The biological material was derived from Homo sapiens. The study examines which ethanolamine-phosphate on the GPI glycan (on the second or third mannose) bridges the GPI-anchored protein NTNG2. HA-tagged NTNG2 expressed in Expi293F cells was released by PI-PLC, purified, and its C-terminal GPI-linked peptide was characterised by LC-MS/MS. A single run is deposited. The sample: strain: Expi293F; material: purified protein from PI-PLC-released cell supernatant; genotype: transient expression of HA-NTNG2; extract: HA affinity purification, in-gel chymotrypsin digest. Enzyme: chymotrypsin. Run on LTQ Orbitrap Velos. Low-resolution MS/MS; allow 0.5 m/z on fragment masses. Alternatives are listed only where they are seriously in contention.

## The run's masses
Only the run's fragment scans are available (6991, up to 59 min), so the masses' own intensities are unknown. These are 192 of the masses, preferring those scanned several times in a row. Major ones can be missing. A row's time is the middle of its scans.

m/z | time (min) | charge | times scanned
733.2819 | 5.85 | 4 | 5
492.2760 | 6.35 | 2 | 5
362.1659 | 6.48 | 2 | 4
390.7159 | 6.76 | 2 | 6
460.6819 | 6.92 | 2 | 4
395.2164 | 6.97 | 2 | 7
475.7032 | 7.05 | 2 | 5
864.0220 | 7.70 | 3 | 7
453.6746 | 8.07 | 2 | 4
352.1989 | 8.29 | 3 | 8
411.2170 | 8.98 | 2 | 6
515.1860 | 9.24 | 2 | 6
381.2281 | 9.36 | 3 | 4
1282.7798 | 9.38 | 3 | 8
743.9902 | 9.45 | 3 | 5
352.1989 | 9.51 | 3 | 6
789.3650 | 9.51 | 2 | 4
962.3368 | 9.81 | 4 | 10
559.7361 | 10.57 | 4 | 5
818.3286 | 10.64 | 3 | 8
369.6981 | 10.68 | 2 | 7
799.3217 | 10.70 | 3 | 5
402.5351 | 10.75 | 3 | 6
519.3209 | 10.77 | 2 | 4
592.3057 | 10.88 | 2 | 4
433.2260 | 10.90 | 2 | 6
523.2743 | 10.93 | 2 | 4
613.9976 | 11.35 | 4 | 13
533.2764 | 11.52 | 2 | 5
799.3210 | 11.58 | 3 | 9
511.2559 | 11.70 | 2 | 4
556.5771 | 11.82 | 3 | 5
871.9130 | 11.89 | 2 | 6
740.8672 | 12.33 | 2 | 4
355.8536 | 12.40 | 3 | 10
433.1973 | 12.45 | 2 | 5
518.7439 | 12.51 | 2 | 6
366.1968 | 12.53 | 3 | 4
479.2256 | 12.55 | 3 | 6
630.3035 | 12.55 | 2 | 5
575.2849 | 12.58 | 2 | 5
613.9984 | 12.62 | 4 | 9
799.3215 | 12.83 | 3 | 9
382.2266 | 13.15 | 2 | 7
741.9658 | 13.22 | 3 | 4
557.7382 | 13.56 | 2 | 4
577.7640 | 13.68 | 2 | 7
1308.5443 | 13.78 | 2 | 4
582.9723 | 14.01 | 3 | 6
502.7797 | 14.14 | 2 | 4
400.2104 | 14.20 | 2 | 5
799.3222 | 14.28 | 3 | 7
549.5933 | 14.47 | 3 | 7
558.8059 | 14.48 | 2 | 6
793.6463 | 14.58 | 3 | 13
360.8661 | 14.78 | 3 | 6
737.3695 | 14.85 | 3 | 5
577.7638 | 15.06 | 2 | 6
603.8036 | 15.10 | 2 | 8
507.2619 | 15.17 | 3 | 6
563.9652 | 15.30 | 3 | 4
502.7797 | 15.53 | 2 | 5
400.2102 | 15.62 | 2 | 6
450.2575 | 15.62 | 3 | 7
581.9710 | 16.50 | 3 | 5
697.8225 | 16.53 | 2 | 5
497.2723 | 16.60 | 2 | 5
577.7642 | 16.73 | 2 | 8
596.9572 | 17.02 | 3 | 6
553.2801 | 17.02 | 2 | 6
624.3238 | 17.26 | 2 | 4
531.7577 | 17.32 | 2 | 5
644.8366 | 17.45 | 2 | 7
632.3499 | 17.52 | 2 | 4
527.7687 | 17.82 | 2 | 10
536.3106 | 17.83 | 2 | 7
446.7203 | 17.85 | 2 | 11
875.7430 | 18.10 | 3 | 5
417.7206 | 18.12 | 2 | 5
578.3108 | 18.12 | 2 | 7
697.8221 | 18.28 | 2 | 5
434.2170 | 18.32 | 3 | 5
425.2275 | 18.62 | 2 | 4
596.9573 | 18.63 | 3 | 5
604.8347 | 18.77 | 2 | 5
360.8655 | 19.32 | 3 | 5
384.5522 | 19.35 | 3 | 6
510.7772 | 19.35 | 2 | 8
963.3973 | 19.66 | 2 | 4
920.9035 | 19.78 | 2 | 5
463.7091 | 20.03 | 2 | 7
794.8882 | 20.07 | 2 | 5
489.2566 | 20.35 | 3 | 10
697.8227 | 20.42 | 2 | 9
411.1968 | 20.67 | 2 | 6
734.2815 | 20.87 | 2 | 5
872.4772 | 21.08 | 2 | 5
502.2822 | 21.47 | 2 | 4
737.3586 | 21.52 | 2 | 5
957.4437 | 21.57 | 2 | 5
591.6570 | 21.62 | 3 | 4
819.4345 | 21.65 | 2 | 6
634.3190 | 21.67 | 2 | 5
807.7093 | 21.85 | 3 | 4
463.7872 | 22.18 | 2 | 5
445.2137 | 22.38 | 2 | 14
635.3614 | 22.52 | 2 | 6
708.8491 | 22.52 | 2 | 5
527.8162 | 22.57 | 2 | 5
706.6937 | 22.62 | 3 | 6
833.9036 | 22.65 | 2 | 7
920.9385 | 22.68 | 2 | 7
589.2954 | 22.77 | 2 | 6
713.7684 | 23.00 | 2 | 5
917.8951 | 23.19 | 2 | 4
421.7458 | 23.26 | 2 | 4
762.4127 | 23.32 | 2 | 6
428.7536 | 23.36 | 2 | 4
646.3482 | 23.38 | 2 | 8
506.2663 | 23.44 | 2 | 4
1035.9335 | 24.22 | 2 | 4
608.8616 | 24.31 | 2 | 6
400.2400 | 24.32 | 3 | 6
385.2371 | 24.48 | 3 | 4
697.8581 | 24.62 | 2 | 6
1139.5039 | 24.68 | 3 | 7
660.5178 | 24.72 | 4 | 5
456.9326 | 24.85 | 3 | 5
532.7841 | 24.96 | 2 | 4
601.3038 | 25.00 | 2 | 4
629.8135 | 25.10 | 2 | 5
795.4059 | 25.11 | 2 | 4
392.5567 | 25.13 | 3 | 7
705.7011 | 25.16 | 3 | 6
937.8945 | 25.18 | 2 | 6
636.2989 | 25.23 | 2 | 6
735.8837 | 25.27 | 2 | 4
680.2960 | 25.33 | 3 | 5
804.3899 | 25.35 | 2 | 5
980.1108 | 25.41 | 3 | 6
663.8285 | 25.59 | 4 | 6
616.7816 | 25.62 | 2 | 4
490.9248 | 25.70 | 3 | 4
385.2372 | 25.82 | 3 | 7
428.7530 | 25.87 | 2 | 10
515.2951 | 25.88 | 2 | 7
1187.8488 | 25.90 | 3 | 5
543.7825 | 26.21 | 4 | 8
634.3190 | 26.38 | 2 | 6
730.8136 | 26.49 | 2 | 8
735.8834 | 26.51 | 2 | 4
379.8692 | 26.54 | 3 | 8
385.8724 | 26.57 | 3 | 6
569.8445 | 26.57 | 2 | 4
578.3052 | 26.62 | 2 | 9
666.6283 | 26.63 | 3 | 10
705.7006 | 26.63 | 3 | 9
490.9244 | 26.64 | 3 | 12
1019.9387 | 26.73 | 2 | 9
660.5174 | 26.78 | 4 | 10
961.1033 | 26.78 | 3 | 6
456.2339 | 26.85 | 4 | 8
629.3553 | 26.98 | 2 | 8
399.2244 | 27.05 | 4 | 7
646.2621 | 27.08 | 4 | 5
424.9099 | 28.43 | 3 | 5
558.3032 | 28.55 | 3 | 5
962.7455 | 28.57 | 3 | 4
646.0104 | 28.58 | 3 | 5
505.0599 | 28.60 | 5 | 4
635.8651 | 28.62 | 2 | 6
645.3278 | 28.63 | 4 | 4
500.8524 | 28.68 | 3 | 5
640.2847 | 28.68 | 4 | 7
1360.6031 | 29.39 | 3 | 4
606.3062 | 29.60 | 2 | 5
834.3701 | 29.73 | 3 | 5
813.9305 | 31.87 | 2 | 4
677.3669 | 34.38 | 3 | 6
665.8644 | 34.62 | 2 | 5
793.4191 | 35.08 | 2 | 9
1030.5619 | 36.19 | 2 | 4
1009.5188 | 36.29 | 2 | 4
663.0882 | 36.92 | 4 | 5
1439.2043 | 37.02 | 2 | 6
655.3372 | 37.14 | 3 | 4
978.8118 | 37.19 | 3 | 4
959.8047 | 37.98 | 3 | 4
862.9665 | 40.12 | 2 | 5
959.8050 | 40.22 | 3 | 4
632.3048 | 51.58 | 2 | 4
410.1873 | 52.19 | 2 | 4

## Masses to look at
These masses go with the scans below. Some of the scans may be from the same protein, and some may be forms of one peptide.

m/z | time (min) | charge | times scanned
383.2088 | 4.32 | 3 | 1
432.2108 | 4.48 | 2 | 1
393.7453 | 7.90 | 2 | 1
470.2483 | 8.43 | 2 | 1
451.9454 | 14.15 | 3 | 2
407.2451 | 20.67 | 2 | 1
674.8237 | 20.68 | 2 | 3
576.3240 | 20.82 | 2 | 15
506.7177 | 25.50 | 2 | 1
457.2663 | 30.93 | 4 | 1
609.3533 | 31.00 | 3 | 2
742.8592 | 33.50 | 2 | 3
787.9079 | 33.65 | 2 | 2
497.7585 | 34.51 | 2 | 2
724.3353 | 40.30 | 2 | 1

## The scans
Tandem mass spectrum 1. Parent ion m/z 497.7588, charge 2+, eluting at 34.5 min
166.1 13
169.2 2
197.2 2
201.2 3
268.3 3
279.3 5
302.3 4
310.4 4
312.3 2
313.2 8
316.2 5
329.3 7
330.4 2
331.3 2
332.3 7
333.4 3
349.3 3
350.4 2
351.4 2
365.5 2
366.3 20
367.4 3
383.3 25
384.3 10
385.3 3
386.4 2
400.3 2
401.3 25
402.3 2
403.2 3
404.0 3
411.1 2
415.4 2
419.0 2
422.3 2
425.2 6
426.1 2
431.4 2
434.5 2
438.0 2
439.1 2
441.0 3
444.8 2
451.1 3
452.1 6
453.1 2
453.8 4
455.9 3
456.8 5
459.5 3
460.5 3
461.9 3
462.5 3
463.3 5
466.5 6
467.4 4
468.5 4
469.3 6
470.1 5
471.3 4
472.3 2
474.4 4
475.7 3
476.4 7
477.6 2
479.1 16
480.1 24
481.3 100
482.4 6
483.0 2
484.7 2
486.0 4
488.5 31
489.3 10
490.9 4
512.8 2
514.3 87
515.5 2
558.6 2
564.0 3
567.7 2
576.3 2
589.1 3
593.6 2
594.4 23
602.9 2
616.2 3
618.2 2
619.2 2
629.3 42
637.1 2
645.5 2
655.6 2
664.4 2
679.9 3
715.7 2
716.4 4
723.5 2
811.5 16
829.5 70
Match: ASLEIDSLF, high
From: Heat shock 70 kDa protein 1A (HSPA1A, P0DMV8)
Ion assignments:
  481.3 y4
  514.3 b5
  829.5 b8
  629.3 b6
  488.5 precursor-H2O++
  401.3 b4
  383.3 b4-H2O
  594.4 y5
  366.3 y3
  811.5 b8-H2O
  166.1 y1
  482.4 y4 isotope
  279.3 y2
  716.4 b7
  367.4 y3 isotope
  402.3 b4 isotope

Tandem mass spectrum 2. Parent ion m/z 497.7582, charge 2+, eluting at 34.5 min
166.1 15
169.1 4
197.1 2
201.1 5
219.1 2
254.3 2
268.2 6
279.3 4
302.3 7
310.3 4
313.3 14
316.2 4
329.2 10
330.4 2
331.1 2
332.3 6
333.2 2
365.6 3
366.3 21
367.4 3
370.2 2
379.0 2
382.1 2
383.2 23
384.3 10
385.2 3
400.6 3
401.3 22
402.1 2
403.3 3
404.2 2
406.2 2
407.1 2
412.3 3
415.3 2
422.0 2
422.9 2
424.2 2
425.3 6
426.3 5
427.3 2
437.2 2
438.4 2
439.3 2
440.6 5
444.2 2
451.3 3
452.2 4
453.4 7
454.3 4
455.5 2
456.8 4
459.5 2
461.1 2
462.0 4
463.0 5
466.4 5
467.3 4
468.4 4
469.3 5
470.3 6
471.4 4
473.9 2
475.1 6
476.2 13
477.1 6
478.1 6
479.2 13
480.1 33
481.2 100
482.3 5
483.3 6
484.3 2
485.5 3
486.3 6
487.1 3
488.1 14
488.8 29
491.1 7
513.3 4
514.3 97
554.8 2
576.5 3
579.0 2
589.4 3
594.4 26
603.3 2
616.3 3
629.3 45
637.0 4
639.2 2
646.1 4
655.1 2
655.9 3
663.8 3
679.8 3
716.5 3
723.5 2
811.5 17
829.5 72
The same precursor as scan 1 and at about the same time. Recurring here: that scan's b6, b7, b8, y1, y2, y3, y4 and y5.
Match: ASLEIDSLF, high
From: Heat shock 70 kDa protein 1A (HSPA1A, P0DMV8)
Ion assignments:
  481.2 y4
  514.3 b5
  829.5 b8
  629.3 b6
  488.8 precursor-H2O++
  594.4 y5
  383.2 b4-H2O
  401.3 b4
  366.3 y3
  811.5 b8-H2O
  166.1 y1
  482.3 y4 isotope
  279.3 y2
  367.4 y3 isotope
  716.5 b7

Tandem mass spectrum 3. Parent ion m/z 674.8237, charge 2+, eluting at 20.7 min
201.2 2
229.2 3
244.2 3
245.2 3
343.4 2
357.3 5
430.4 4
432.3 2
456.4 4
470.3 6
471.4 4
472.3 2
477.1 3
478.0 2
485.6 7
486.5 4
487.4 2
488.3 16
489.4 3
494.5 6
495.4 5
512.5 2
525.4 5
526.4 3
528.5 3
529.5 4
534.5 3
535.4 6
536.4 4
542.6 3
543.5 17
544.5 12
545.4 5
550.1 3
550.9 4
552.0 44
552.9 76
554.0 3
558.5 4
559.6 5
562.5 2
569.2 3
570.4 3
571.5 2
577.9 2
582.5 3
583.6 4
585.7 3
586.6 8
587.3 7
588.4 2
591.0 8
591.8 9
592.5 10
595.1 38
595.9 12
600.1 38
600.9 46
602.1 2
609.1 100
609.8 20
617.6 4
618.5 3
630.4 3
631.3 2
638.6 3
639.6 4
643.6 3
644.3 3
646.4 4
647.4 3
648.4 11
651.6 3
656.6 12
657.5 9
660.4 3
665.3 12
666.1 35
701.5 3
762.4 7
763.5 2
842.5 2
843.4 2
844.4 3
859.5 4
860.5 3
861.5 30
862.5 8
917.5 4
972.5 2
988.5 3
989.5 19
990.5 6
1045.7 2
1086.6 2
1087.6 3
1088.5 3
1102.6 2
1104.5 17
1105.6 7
Match: MGDKSENVQDLL, fairly high
From: Heat shock 70 kDa protein 1A (HSPA1A, P0DMV8)
Ion assignments:
  552.9 b10++
  666.1 precursor-H2O++
  861.5 b8
  989.5 b9
  1104.5 b10
  488.3 y4
  648.4 b6
  862.5 b8 isotope
  762.4 b7
  1105.6 b10 isotope
  587.3 y5
  990.5 b9 isotope
  917.5 y8
  844.4 b8-NH3
  245.2 y2
  1087.6 b10-NH3
  630.4 b6-H2O
  701.5 y6
  489.4 y4 isotope
  972.5 b9-NH3
  432.3 b4
  843.4 b8-H2O
  763.5 b7 isotope
  1045.7 y9
  1086.6 b10-H2O
  588.4 y5 isotope

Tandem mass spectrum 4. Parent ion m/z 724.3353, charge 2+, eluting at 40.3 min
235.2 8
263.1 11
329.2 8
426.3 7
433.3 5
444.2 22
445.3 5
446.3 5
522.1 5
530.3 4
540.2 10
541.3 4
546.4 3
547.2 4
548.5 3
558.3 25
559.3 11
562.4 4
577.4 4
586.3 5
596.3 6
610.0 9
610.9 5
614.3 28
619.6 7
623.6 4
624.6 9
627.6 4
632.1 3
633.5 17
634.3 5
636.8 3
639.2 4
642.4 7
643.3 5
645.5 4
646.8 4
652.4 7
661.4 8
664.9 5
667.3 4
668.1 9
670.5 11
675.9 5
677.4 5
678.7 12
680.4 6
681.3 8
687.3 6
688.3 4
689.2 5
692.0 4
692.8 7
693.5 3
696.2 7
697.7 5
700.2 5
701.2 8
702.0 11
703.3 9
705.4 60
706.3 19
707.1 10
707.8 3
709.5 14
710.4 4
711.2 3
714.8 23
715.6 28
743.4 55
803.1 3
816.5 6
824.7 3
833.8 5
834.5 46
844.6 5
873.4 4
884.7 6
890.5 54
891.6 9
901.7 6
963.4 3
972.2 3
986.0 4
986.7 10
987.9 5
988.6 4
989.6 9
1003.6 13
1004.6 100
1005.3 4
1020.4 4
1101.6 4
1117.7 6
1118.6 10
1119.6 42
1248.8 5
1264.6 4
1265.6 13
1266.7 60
Match: EIDSLFEGIDFY, high
From: Heat shock 70 kDa protein 1A (HSPA1A, P0DMV8)
Ion assignments:
  1004.6 b9
  1266.7 b11
  705.4 b6
  743.4 y6
  890.5 y7
  834.5 b7
  1119.6 b10
  614.3 y5
  715.6 precursor-H2O++
  558.3 b5
  444.2 y3
  706.3 b6 isotope
  1003.6 y8
  559.3 b5 isotope
  540.2 b5-H2O or y4-NH3
  329.2 y2
  426.3 y3-H2O
  687.3 b6-H2O
  816.5 b7-H2O
  677.4 a6
  530.3 a5
  1101.6 b10-H2O
  688.3 b6-H2O isotope

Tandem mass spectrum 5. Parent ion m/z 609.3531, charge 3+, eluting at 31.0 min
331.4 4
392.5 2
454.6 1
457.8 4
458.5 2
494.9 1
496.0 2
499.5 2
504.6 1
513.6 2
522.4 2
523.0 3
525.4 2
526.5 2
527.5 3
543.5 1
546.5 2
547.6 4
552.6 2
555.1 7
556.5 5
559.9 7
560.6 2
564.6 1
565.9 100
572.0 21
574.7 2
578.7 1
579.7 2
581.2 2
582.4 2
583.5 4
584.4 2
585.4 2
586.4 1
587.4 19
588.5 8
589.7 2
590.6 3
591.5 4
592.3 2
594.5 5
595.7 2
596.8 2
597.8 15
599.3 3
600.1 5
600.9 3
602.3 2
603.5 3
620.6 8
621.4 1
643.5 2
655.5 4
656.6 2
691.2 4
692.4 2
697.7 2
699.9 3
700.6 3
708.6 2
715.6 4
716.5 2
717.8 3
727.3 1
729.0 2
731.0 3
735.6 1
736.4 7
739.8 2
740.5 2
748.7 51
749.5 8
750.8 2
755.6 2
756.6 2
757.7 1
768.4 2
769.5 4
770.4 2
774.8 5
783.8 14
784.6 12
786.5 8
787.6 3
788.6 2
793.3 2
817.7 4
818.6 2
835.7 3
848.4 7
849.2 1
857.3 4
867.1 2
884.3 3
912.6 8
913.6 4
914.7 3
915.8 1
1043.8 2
Match: RSTLEPVEKALRDAKL, high
From: Heat shock 70 kDa protein 1A (HSPA1A, P0DMV8) (or a close relative)
Ion assignments:
  565.9 b15+++
  748.7 b13++
  572.0 y10++
  587.4 b5
  912.6 b8
  786.5 y7
  588.5 b5 isotope
  620.6 y11++
  715.6 y6
  913.6 b8 isotope
  787.6 y7 isotope
  716.5 y6 isotope

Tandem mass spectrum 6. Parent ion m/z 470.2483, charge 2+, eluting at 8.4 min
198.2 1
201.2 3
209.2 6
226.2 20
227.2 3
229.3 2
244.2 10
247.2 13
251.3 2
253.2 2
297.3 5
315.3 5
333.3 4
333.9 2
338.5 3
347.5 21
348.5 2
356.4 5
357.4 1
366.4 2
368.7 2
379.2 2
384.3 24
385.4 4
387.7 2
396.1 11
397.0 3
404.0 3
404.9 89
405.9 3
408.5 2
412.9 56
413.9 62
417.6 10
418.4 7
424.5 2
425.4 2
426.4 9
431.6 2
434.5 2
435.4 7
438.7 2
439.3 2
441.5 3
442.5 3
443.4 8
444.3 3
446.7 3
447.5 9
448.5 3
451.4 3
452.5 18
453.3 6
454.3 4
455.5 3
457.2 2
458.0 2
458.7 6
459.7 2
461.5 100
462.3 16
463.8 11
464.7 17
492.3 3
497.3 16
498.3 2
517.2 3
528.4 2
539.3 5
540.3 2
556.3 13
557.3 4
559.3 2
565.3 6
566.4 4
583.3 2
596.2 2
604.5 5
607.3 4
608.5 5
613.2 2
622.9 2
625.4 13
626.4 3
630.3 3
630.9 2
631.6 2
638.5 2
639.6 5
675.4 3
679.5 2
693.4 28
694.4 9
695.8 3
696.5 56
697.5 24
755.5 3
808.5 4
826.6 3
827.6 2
Match: DKAQIHDL, high
From: Heat shock 70 kDa protein 1A (HSPA1A, P0DMV8)
Ion assignments:
  461.5 precursor-H2O++
  404.9 b7++
  412.9 y7++
  696.5 y6
  693.4 b6
  697.5 y6 isotope
  384.3 y3
  347.5 b6++
  226.2 b2-H2O
  497.3 y4
  247.2 y2
  625.4 y5
  556.3 b5
  244.2 b2
  694.4 b6 isotope
  443.4 b4
  297.3 b3-H2O
  539.3 b5-NH3
  315.3 b3
  557.3 b5 isotope
  385.4 y3 isotope
  808.5 b7
  626.4 y5 isotope
  444.3 b4 isotope
  425.4 b4-H2O
  540.3 b5-NH3 isotope
  498.3 y4 isotope

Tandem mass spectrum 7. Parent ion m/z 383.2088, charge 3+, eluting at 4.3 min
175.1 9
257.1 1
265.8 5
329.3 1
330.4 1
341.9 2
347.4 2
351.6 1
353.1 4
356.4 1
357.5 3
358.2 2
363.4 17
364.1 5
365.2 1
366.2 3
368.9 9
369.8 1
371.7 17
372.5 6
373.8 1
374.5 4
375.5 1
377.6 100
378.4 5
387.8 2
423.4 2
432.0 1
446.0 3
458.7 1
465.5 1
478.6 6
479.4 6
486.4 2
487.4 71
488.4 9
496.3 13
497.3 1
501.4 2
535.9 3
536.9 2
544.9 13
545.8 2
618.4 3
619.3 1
Match: RTAC[+57.0215]ERAKR, high
From: Heat shock 70 kDa protein 1A (HSPA1A, P0DMV8) (or a close relative)
Ion assignments:
  377.6 precursor-H2O+++
  487.4 b8++
  496.3 y8++
  175.1 y1
  265.8 y4++
  374.5 y3
  446.0 y7++
  618.4 b5
  619.3 b5 isotope
  375.5 y3 isotope

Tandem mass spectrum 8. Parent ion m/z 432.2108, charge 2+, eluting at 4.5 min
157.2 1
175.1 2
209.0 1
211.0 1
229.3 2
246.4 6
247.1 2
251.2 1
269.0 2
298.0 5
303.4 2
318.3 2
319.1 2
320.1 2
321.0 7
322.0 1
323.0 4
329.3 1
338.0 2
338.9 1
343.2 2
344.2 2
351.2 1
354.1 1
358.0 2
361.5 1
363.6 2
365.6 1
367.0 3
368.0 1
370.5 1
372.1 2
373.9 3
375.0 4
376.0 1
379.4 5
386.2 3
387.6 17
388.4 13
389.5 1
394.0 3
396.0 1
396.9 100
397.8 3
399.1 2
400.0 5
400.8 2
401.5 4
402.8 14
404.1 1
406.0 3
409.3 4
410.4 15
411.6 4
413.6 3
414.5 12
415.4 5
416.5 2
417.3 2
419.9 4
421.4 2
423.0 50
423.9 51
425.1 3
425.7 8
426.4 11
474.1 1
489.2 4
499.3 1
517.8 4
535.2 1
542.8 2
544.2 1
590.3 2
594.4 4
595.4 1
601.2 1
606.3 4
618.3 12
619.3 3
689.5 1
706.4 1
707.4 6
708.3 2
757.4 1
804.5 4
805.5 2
Match: RTAC[+57.0215]ERA, high
From: Heat shock 70 kDa protein 1A (HSPA1A, P0DMV8) (or a close relative)
Ion assignments:
  423.0 precursor-H2O++
  387.6 b6++
  618.3 b5
  707.4 y6
  246.4 y2
  489.2 b4
  606.3 y5
  619.3 b5 isotope
  708.3 y6 isotope

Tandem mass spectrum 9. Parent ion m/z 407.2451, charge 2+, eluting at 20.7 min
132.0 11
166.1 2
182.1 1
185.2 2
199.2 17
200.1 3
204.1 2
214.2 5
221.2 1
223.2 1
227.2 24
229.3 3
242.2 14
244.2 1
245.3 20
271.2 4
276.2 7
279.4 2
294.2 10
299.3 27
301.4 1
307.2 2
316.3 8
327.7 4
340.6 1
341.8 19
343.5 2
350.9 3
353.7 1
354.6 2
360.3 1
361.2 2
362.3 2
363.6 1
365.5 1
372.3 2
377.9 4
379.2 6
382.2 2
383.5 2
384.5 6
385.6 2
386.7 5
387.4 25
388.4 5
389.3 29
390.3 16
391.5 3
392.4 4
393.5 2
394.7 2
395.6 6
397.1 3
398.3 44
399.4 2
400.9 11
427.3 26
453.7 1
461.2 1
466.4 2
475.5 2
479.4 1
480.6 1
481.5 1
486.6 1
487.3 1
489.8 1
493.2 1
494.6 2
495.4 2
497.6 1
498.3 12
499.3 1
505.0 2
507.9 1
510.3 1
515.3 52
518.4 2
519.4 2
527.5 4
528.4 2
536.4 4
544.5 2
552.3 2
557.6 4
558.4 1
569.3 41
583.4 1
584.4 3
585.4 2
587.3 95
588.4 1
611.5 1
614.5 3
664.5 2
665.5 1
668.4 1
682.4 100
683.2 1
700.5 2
Match: GAAVQAAIL, high
From: Heat shock 70 kDa protein 1A (HSPA1A, P0DMV8) (or a close relative)
Ion assignments:
  682.4 b8
  515.3 y5
  398.3 precursor-H2O++
  569.3 b7
  299.3 b4
  427.3 b5
  387.4 y4
  227.2 y2-H2O
  245.3 y2
  498.3 b6
  132.0 y1
  316.3 y3
  388.4 y4 isotope
  271.2 a4
  614.5 y6
  552.3 b7-NH3
  683.2 b8 isotope
  499.3 b6 isotope

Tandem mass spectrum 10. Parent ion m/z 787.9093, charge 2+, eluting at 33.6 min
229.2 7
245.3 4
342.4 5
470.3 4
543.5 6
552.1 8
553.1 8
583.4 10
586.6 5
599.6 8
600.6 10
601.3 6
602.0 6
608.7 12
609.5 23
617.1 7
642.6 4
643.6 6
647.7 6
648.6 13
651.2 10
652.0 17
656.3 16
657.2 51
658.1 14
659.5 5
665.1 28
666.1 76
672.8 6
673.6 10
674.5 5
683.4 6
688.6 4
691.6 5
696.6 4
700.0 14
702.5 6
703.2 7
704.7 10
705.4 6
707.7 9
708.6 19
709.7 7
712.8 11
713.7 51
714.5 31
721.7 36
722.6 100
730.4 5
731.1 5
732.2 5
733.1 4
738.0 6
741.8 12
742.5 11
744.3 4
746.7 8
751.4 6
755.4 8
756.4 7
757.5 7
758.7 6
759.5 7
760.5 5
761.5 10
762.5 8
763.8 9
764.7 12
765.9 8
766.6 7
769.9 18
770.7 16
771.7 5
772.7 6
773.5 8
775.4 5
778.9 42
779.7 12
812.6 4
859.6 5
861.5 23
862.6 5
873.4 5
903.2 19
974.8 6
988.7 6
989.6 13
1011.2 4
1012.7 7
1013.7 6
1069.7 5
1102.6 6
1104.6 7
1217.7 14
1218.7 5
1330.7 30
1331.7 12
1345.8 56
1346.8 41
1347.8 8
Compared with scan 3, this peptide measures about 226.17 Da heavier. Shared peaks include scan 3's b8, b9, b10 and y2. Moved by the same mass, divided by the ion's charge: that scan's b10++ to 666.1 (b12++ here).
Match: MGDKSENVQDLLLL, high
From: Heat shock 70 kDa protein 1A (HSPA1A, P0DMV8)
Ion assignments:
  722.6 y13++ or b13++
  666.1 b12++
  713.7 y13-H2O++ or b13-H2O++
  778.9 precursor-H2O++
  1330.7 b12
  861.5 b8
  609.5 b11++
  1217.7 b11
  989.6 b9
  1331.7 b12 isotope
  1104.6 b10
  1218.7 b11 isotope
  586.6 y5
  862.6 b8 isotope
  245.3 y2
  696.6 y6-H2O

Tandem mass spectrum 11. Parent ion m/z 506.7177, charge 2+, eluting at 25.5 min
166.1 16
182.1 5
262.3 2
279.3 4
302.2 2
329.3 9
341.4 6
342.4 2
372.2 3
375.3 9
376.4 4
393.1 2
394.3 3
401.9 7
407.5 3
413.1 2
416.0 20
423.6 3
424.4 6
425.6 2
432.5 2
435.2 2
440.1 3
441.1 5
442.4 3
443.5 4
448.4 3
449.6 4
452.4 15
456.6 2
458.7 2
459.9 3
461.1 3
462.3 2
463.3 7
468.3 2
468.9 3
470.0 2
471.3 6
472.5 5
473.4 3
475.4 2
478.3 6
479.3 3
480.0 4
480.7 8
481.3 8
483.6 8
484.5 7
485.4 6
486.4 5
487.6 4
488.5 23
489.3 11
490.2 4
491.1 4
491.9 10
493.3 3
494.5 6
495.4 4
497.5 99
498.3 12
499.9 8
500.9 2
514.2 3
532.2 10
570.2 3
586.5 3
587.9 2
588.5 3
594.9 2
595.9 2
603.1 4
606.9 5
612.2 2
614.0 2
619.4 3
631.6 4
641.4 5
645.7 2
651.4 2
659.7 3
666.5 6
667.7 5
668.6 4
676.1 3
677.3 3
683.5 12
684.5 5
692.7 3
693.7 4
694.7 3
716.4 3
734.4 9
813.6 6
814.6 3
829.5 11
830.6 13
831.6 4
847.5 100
Match: EELC[+57.0215]SDLF, high
From: Heat shock 70 kDa protein 1A (HSPA1A, P0DMV8) (or a close relative)
Ion assignments:
  847.5 b7
  497.5 precursor-H2O++
  166.1 y1
  829.5 b7-H2O
  532.2 b4
  734.4 b6
  481.3 y4
  463.3 y4-H2O
  641.4 y5
  279.3 y2
  372.2 b3
  394.3 y3
  716.4 b6-H2O

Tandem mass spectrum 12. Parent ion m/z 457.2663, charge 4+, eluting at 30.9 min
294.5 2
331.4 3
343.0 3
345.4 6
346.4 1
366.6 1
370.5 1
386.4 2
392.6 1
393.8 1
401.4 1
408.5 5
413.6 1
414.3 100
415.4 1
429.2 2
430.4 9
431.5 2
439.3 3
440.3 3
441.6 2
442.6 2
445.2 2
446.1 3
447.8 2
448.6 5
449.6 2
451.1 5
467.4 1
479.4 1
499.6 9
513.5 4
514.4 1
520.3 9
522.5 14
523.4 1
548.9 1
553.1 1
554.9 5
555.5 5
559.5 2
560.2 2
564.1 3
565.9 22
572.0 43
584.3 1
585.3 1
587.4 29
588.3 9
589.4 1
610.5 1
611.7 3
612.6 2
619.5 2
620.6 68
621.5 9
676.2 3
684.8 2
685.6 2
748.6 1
The same neutral mass as scan 5, at another charge and at about the same time. Recurring here: scan 5's b5, b15+++, y10++ and y11++.
Match: RSTLEPVEKALRDAKL, high
From: Heat shock 70 kDa protein 1A (HSPA1A, P0DMV8) (or a close relative)
Ion assignments:
  414.3 y11+++
  620.6 y11++
  572.0 y10++
  587.4 b5
  565.9 b15+++
  522.5 y9++
  499.6 b13+++
  588.3 b5 isotope
  430.4 a4
  345.4 b3
  440.3 b4-H2O
  331.4 y3
  429.2 y4-NH3

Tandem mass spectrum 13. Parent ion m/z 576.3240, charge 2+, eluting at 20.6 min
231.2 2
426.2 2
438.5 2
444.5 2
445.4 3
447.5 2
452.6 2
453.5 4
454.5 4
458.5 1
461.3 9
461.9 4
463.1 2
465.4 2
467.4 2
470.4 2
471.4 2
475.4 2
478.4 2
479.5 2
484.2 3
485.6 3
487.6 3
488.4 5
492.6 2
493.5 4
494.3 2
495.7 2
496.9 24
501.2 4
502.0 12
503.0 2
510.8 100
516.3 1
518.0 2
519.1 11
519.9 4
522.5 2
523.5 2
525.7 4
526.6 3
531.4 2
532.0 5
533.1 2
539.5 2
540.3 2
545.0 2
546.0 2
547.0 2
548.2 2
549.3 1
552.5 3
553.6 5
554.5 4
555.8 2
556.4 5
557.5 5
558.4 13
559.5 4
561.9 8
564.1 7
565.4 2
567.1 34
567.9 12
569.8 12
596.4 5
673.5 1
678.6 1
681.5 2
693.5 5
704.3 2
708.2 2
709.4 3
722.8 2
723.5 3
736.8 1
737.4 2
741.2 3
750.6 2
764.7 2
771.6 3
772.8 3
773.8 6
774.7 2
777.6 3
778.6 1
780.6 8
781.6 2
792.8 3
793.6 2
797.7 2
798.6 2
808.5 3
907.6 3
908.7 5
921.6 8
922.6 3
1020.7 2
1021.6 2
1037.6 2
Compared with scan 6, this peptide measures about 212.15 Da heavier. Recurring here: that scan's b5, b6 and b7. Moved by the same mass, divided by the ion's charge: scan 6's b7++ to 510.8 (b9++ here), y3 to 596.4 (y5 here), y6 to 908.7 (y8 here), y7++ to 519.1 (y9++ here).
Match: DKAQIHDLVL, high
From: Heat shock 70 kDa protein 1A (HSPA1A, P0DMV8)
Ion assignments:
  510.8 b9++
  567.1 precursor-H2O++
  502.0 b9-H2O++
  519.1 y9++
  461.3 b8++
  921.6 b8
  693.5 b6
  556.4 b5
  596.4 y5
  908.7 y8
  808.5 b7
  922.6 b8 isotope
  1020.7 b9
  1021.6 b9 isotope

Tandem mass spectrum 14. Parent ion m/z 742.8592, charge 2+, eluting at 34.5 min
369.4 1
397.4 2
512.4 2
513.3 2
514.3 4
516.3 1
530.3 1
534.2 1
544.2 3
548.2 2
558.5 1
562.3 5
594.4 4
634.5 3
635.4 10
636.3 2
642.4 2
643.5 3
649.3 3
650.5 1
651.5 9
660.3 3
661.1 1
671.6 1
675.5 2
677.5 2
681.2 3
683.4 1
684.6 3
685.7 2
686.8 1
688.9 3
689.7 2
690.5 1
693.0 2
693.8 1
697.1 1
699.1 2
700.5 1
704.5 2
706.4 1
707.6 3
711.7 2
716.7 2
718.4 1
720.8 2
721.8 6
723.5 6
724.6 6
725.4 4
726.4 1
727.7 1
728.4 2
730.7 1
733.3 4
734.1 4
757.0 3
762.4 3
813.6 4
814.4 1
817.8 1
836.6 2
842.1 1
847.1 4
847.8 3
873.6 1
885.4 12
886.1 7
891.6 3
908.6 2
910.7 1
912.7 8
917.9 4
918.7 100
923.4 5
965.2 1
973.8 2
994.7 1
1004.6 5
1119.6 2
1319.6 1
Relative to scan 1, the neutral mass is about 490.20 Da heavier. The peaks in common include that scan's y5. Moved by the same mass: scan 1's b4 to 891.6 (b9 here), b5 to 1004.6 (b10 here), b6 to 1119.6 (b11 here).
Match: SSSTQASLEIDSLF, fairly high
From: Heat shock 70 kDa protein 1A (HSPA1A, P0DMV8)
Ion assignments:
  723.5 y6
  1004.6 b10
  562.3 b6
  734.1 precursor-H2O++
  594.4 y5
  891.6 b9
  762.4 b8
  544.2 b6-H2O
  649.3 b7
  836.6 y7
  1119.6 b11
  650.5 b7 isotope

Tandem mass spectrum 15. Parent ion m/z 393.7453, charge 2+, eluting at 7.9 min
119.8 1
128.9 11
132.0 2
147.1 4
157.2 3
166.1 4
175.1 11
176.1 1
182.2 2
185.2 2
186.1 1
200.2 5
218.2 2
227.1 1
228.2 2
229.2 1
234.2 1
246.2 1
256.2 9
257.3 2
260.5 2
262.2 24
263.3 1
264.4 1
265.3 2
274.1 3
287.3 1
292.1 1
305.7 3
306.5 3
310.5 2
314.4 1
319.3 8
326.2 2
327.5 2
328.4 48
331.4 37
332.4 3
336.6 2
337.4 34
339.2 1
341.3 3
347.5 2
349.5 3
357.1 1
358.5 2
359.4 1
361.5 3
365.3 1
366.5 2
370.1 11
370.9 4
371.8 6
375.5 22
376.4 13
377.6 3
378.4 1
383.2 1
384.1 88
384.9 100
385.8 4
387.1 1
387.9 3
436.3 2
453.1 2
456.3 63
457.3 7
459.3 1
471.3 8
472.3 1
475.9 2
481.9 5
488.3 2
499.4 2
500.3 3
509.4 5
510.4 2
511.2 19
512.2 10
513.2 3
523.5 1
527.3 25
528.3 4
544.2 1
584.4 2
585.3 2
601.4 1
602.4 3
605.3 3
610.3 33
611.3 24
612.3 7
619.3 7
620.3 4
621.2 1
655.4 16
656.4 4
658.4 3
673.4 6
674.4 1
Match: ALRDAKL, fairly high; IARDAKI, very low
More than one sequence is compatible with the scan.
From: Heat shock 70 kDa protein 1A (HSPA1A, P0DMV8) (or a close relative)
Ion assignments for the leading candidate:
  384.9 precursor-H2O++
  456.3 b4
  328.4 b6++
  331.4 y3
  527.3 b5
  655.4 b6
  457.3 b4 isotope
  509.4 b5-H2O
  528.3 b5 isotope
  656.4 b6 isotope
  157.2 a2
  602.4 y5
  341.3 b3
  132.0 y1
  584.4 y5-H2O
  510.4 b5-H2O isotope

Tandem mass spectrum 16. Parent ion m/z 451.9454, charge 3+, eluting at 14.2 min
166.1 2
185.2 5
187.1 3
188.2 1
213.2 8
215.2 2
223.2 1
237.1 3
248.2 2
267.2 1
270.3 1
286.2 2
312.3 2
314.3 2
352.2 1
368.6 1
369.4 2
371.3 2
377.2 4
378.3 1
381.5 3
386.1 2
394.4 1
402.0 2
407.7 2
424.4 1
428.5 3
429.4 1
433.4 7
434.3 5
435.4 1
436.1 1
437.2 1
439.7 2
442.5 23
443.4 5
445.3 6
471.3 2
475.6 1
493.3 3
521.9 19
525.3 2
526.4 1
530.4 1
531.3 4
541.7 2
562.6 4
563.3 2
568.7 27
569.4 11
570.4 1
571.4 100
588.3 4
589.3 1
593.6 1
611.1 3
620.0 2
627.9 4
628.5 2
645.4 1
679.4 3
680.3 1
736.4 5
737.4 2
Match: VLVGGSTRIPKVQ, high
From: Heat shock 70 kDa protein 1A (HSPA1A, P0DMV8) (or a close relative)
Ion assignments:
  571.4 y11++
  442.5 b9++
  521.9 y10++
  213.2 b2
  627.9 y12++
  493.3 y9++
  312.3 b3
  471.3 y4

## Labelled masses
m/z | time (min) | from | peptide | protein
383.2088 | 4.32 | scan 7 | RTAC[+57.0215]ERAKR | HSPA1A (or a close relative)
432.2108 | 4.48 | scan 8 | RTAC[+57.0215]ERA | HSPA1A (or a close relative)
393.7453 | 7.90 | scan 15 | ALRDAKL | HSPA1A (or a close relative)
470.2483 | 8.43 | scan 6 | DKAQIHDL | HSPA1A
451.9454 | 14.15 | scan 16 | VLVGGSTRIPKVQ | HSPA1A (or a close relative)
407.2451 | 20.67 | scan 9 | GAAVQAAIL | HSPA1A (or a close relative)
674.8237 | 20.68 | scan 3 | MGDKSENVQDLL | HSPA1A
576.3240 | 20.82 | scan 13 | DKAQIHDLVL | HSPA1A
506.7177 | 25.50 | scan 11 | EELC[+57.0215]SDLF | HSPA1A (or a close relative)
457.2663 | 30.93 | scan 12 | RSTLEPVEKALRDAKL | HSPA1A (or a close relative)
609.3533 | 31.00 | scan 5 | RSTLEPVEKALRDAKL | HSPA1A (or a close relative)
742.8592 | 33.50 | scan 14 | SSSTQASLEIDSLF | HSPA1A
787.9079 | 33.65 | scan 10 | MGDKSENVQDLLLL | HSPA1A
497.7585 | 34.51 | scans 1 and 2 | ASLEIDSLF | HSPA1A
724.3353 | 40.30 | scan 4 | EIDSLFEGIDFY | HSPA1A

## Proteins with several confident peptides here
- Scans 1, 2, 3, 4, 5, 6, 7, 8, 9, 10, 11, 12, 13, 14, 15 and 16: 14 peptides of Heat shock 70 kDa protein 1A (HSPA1A, P0DMV8). These scans cover residues 264-272, 275-294, 303-347 and 372-394 of its 641 residues. 7 of the peptides could also come from a close relative.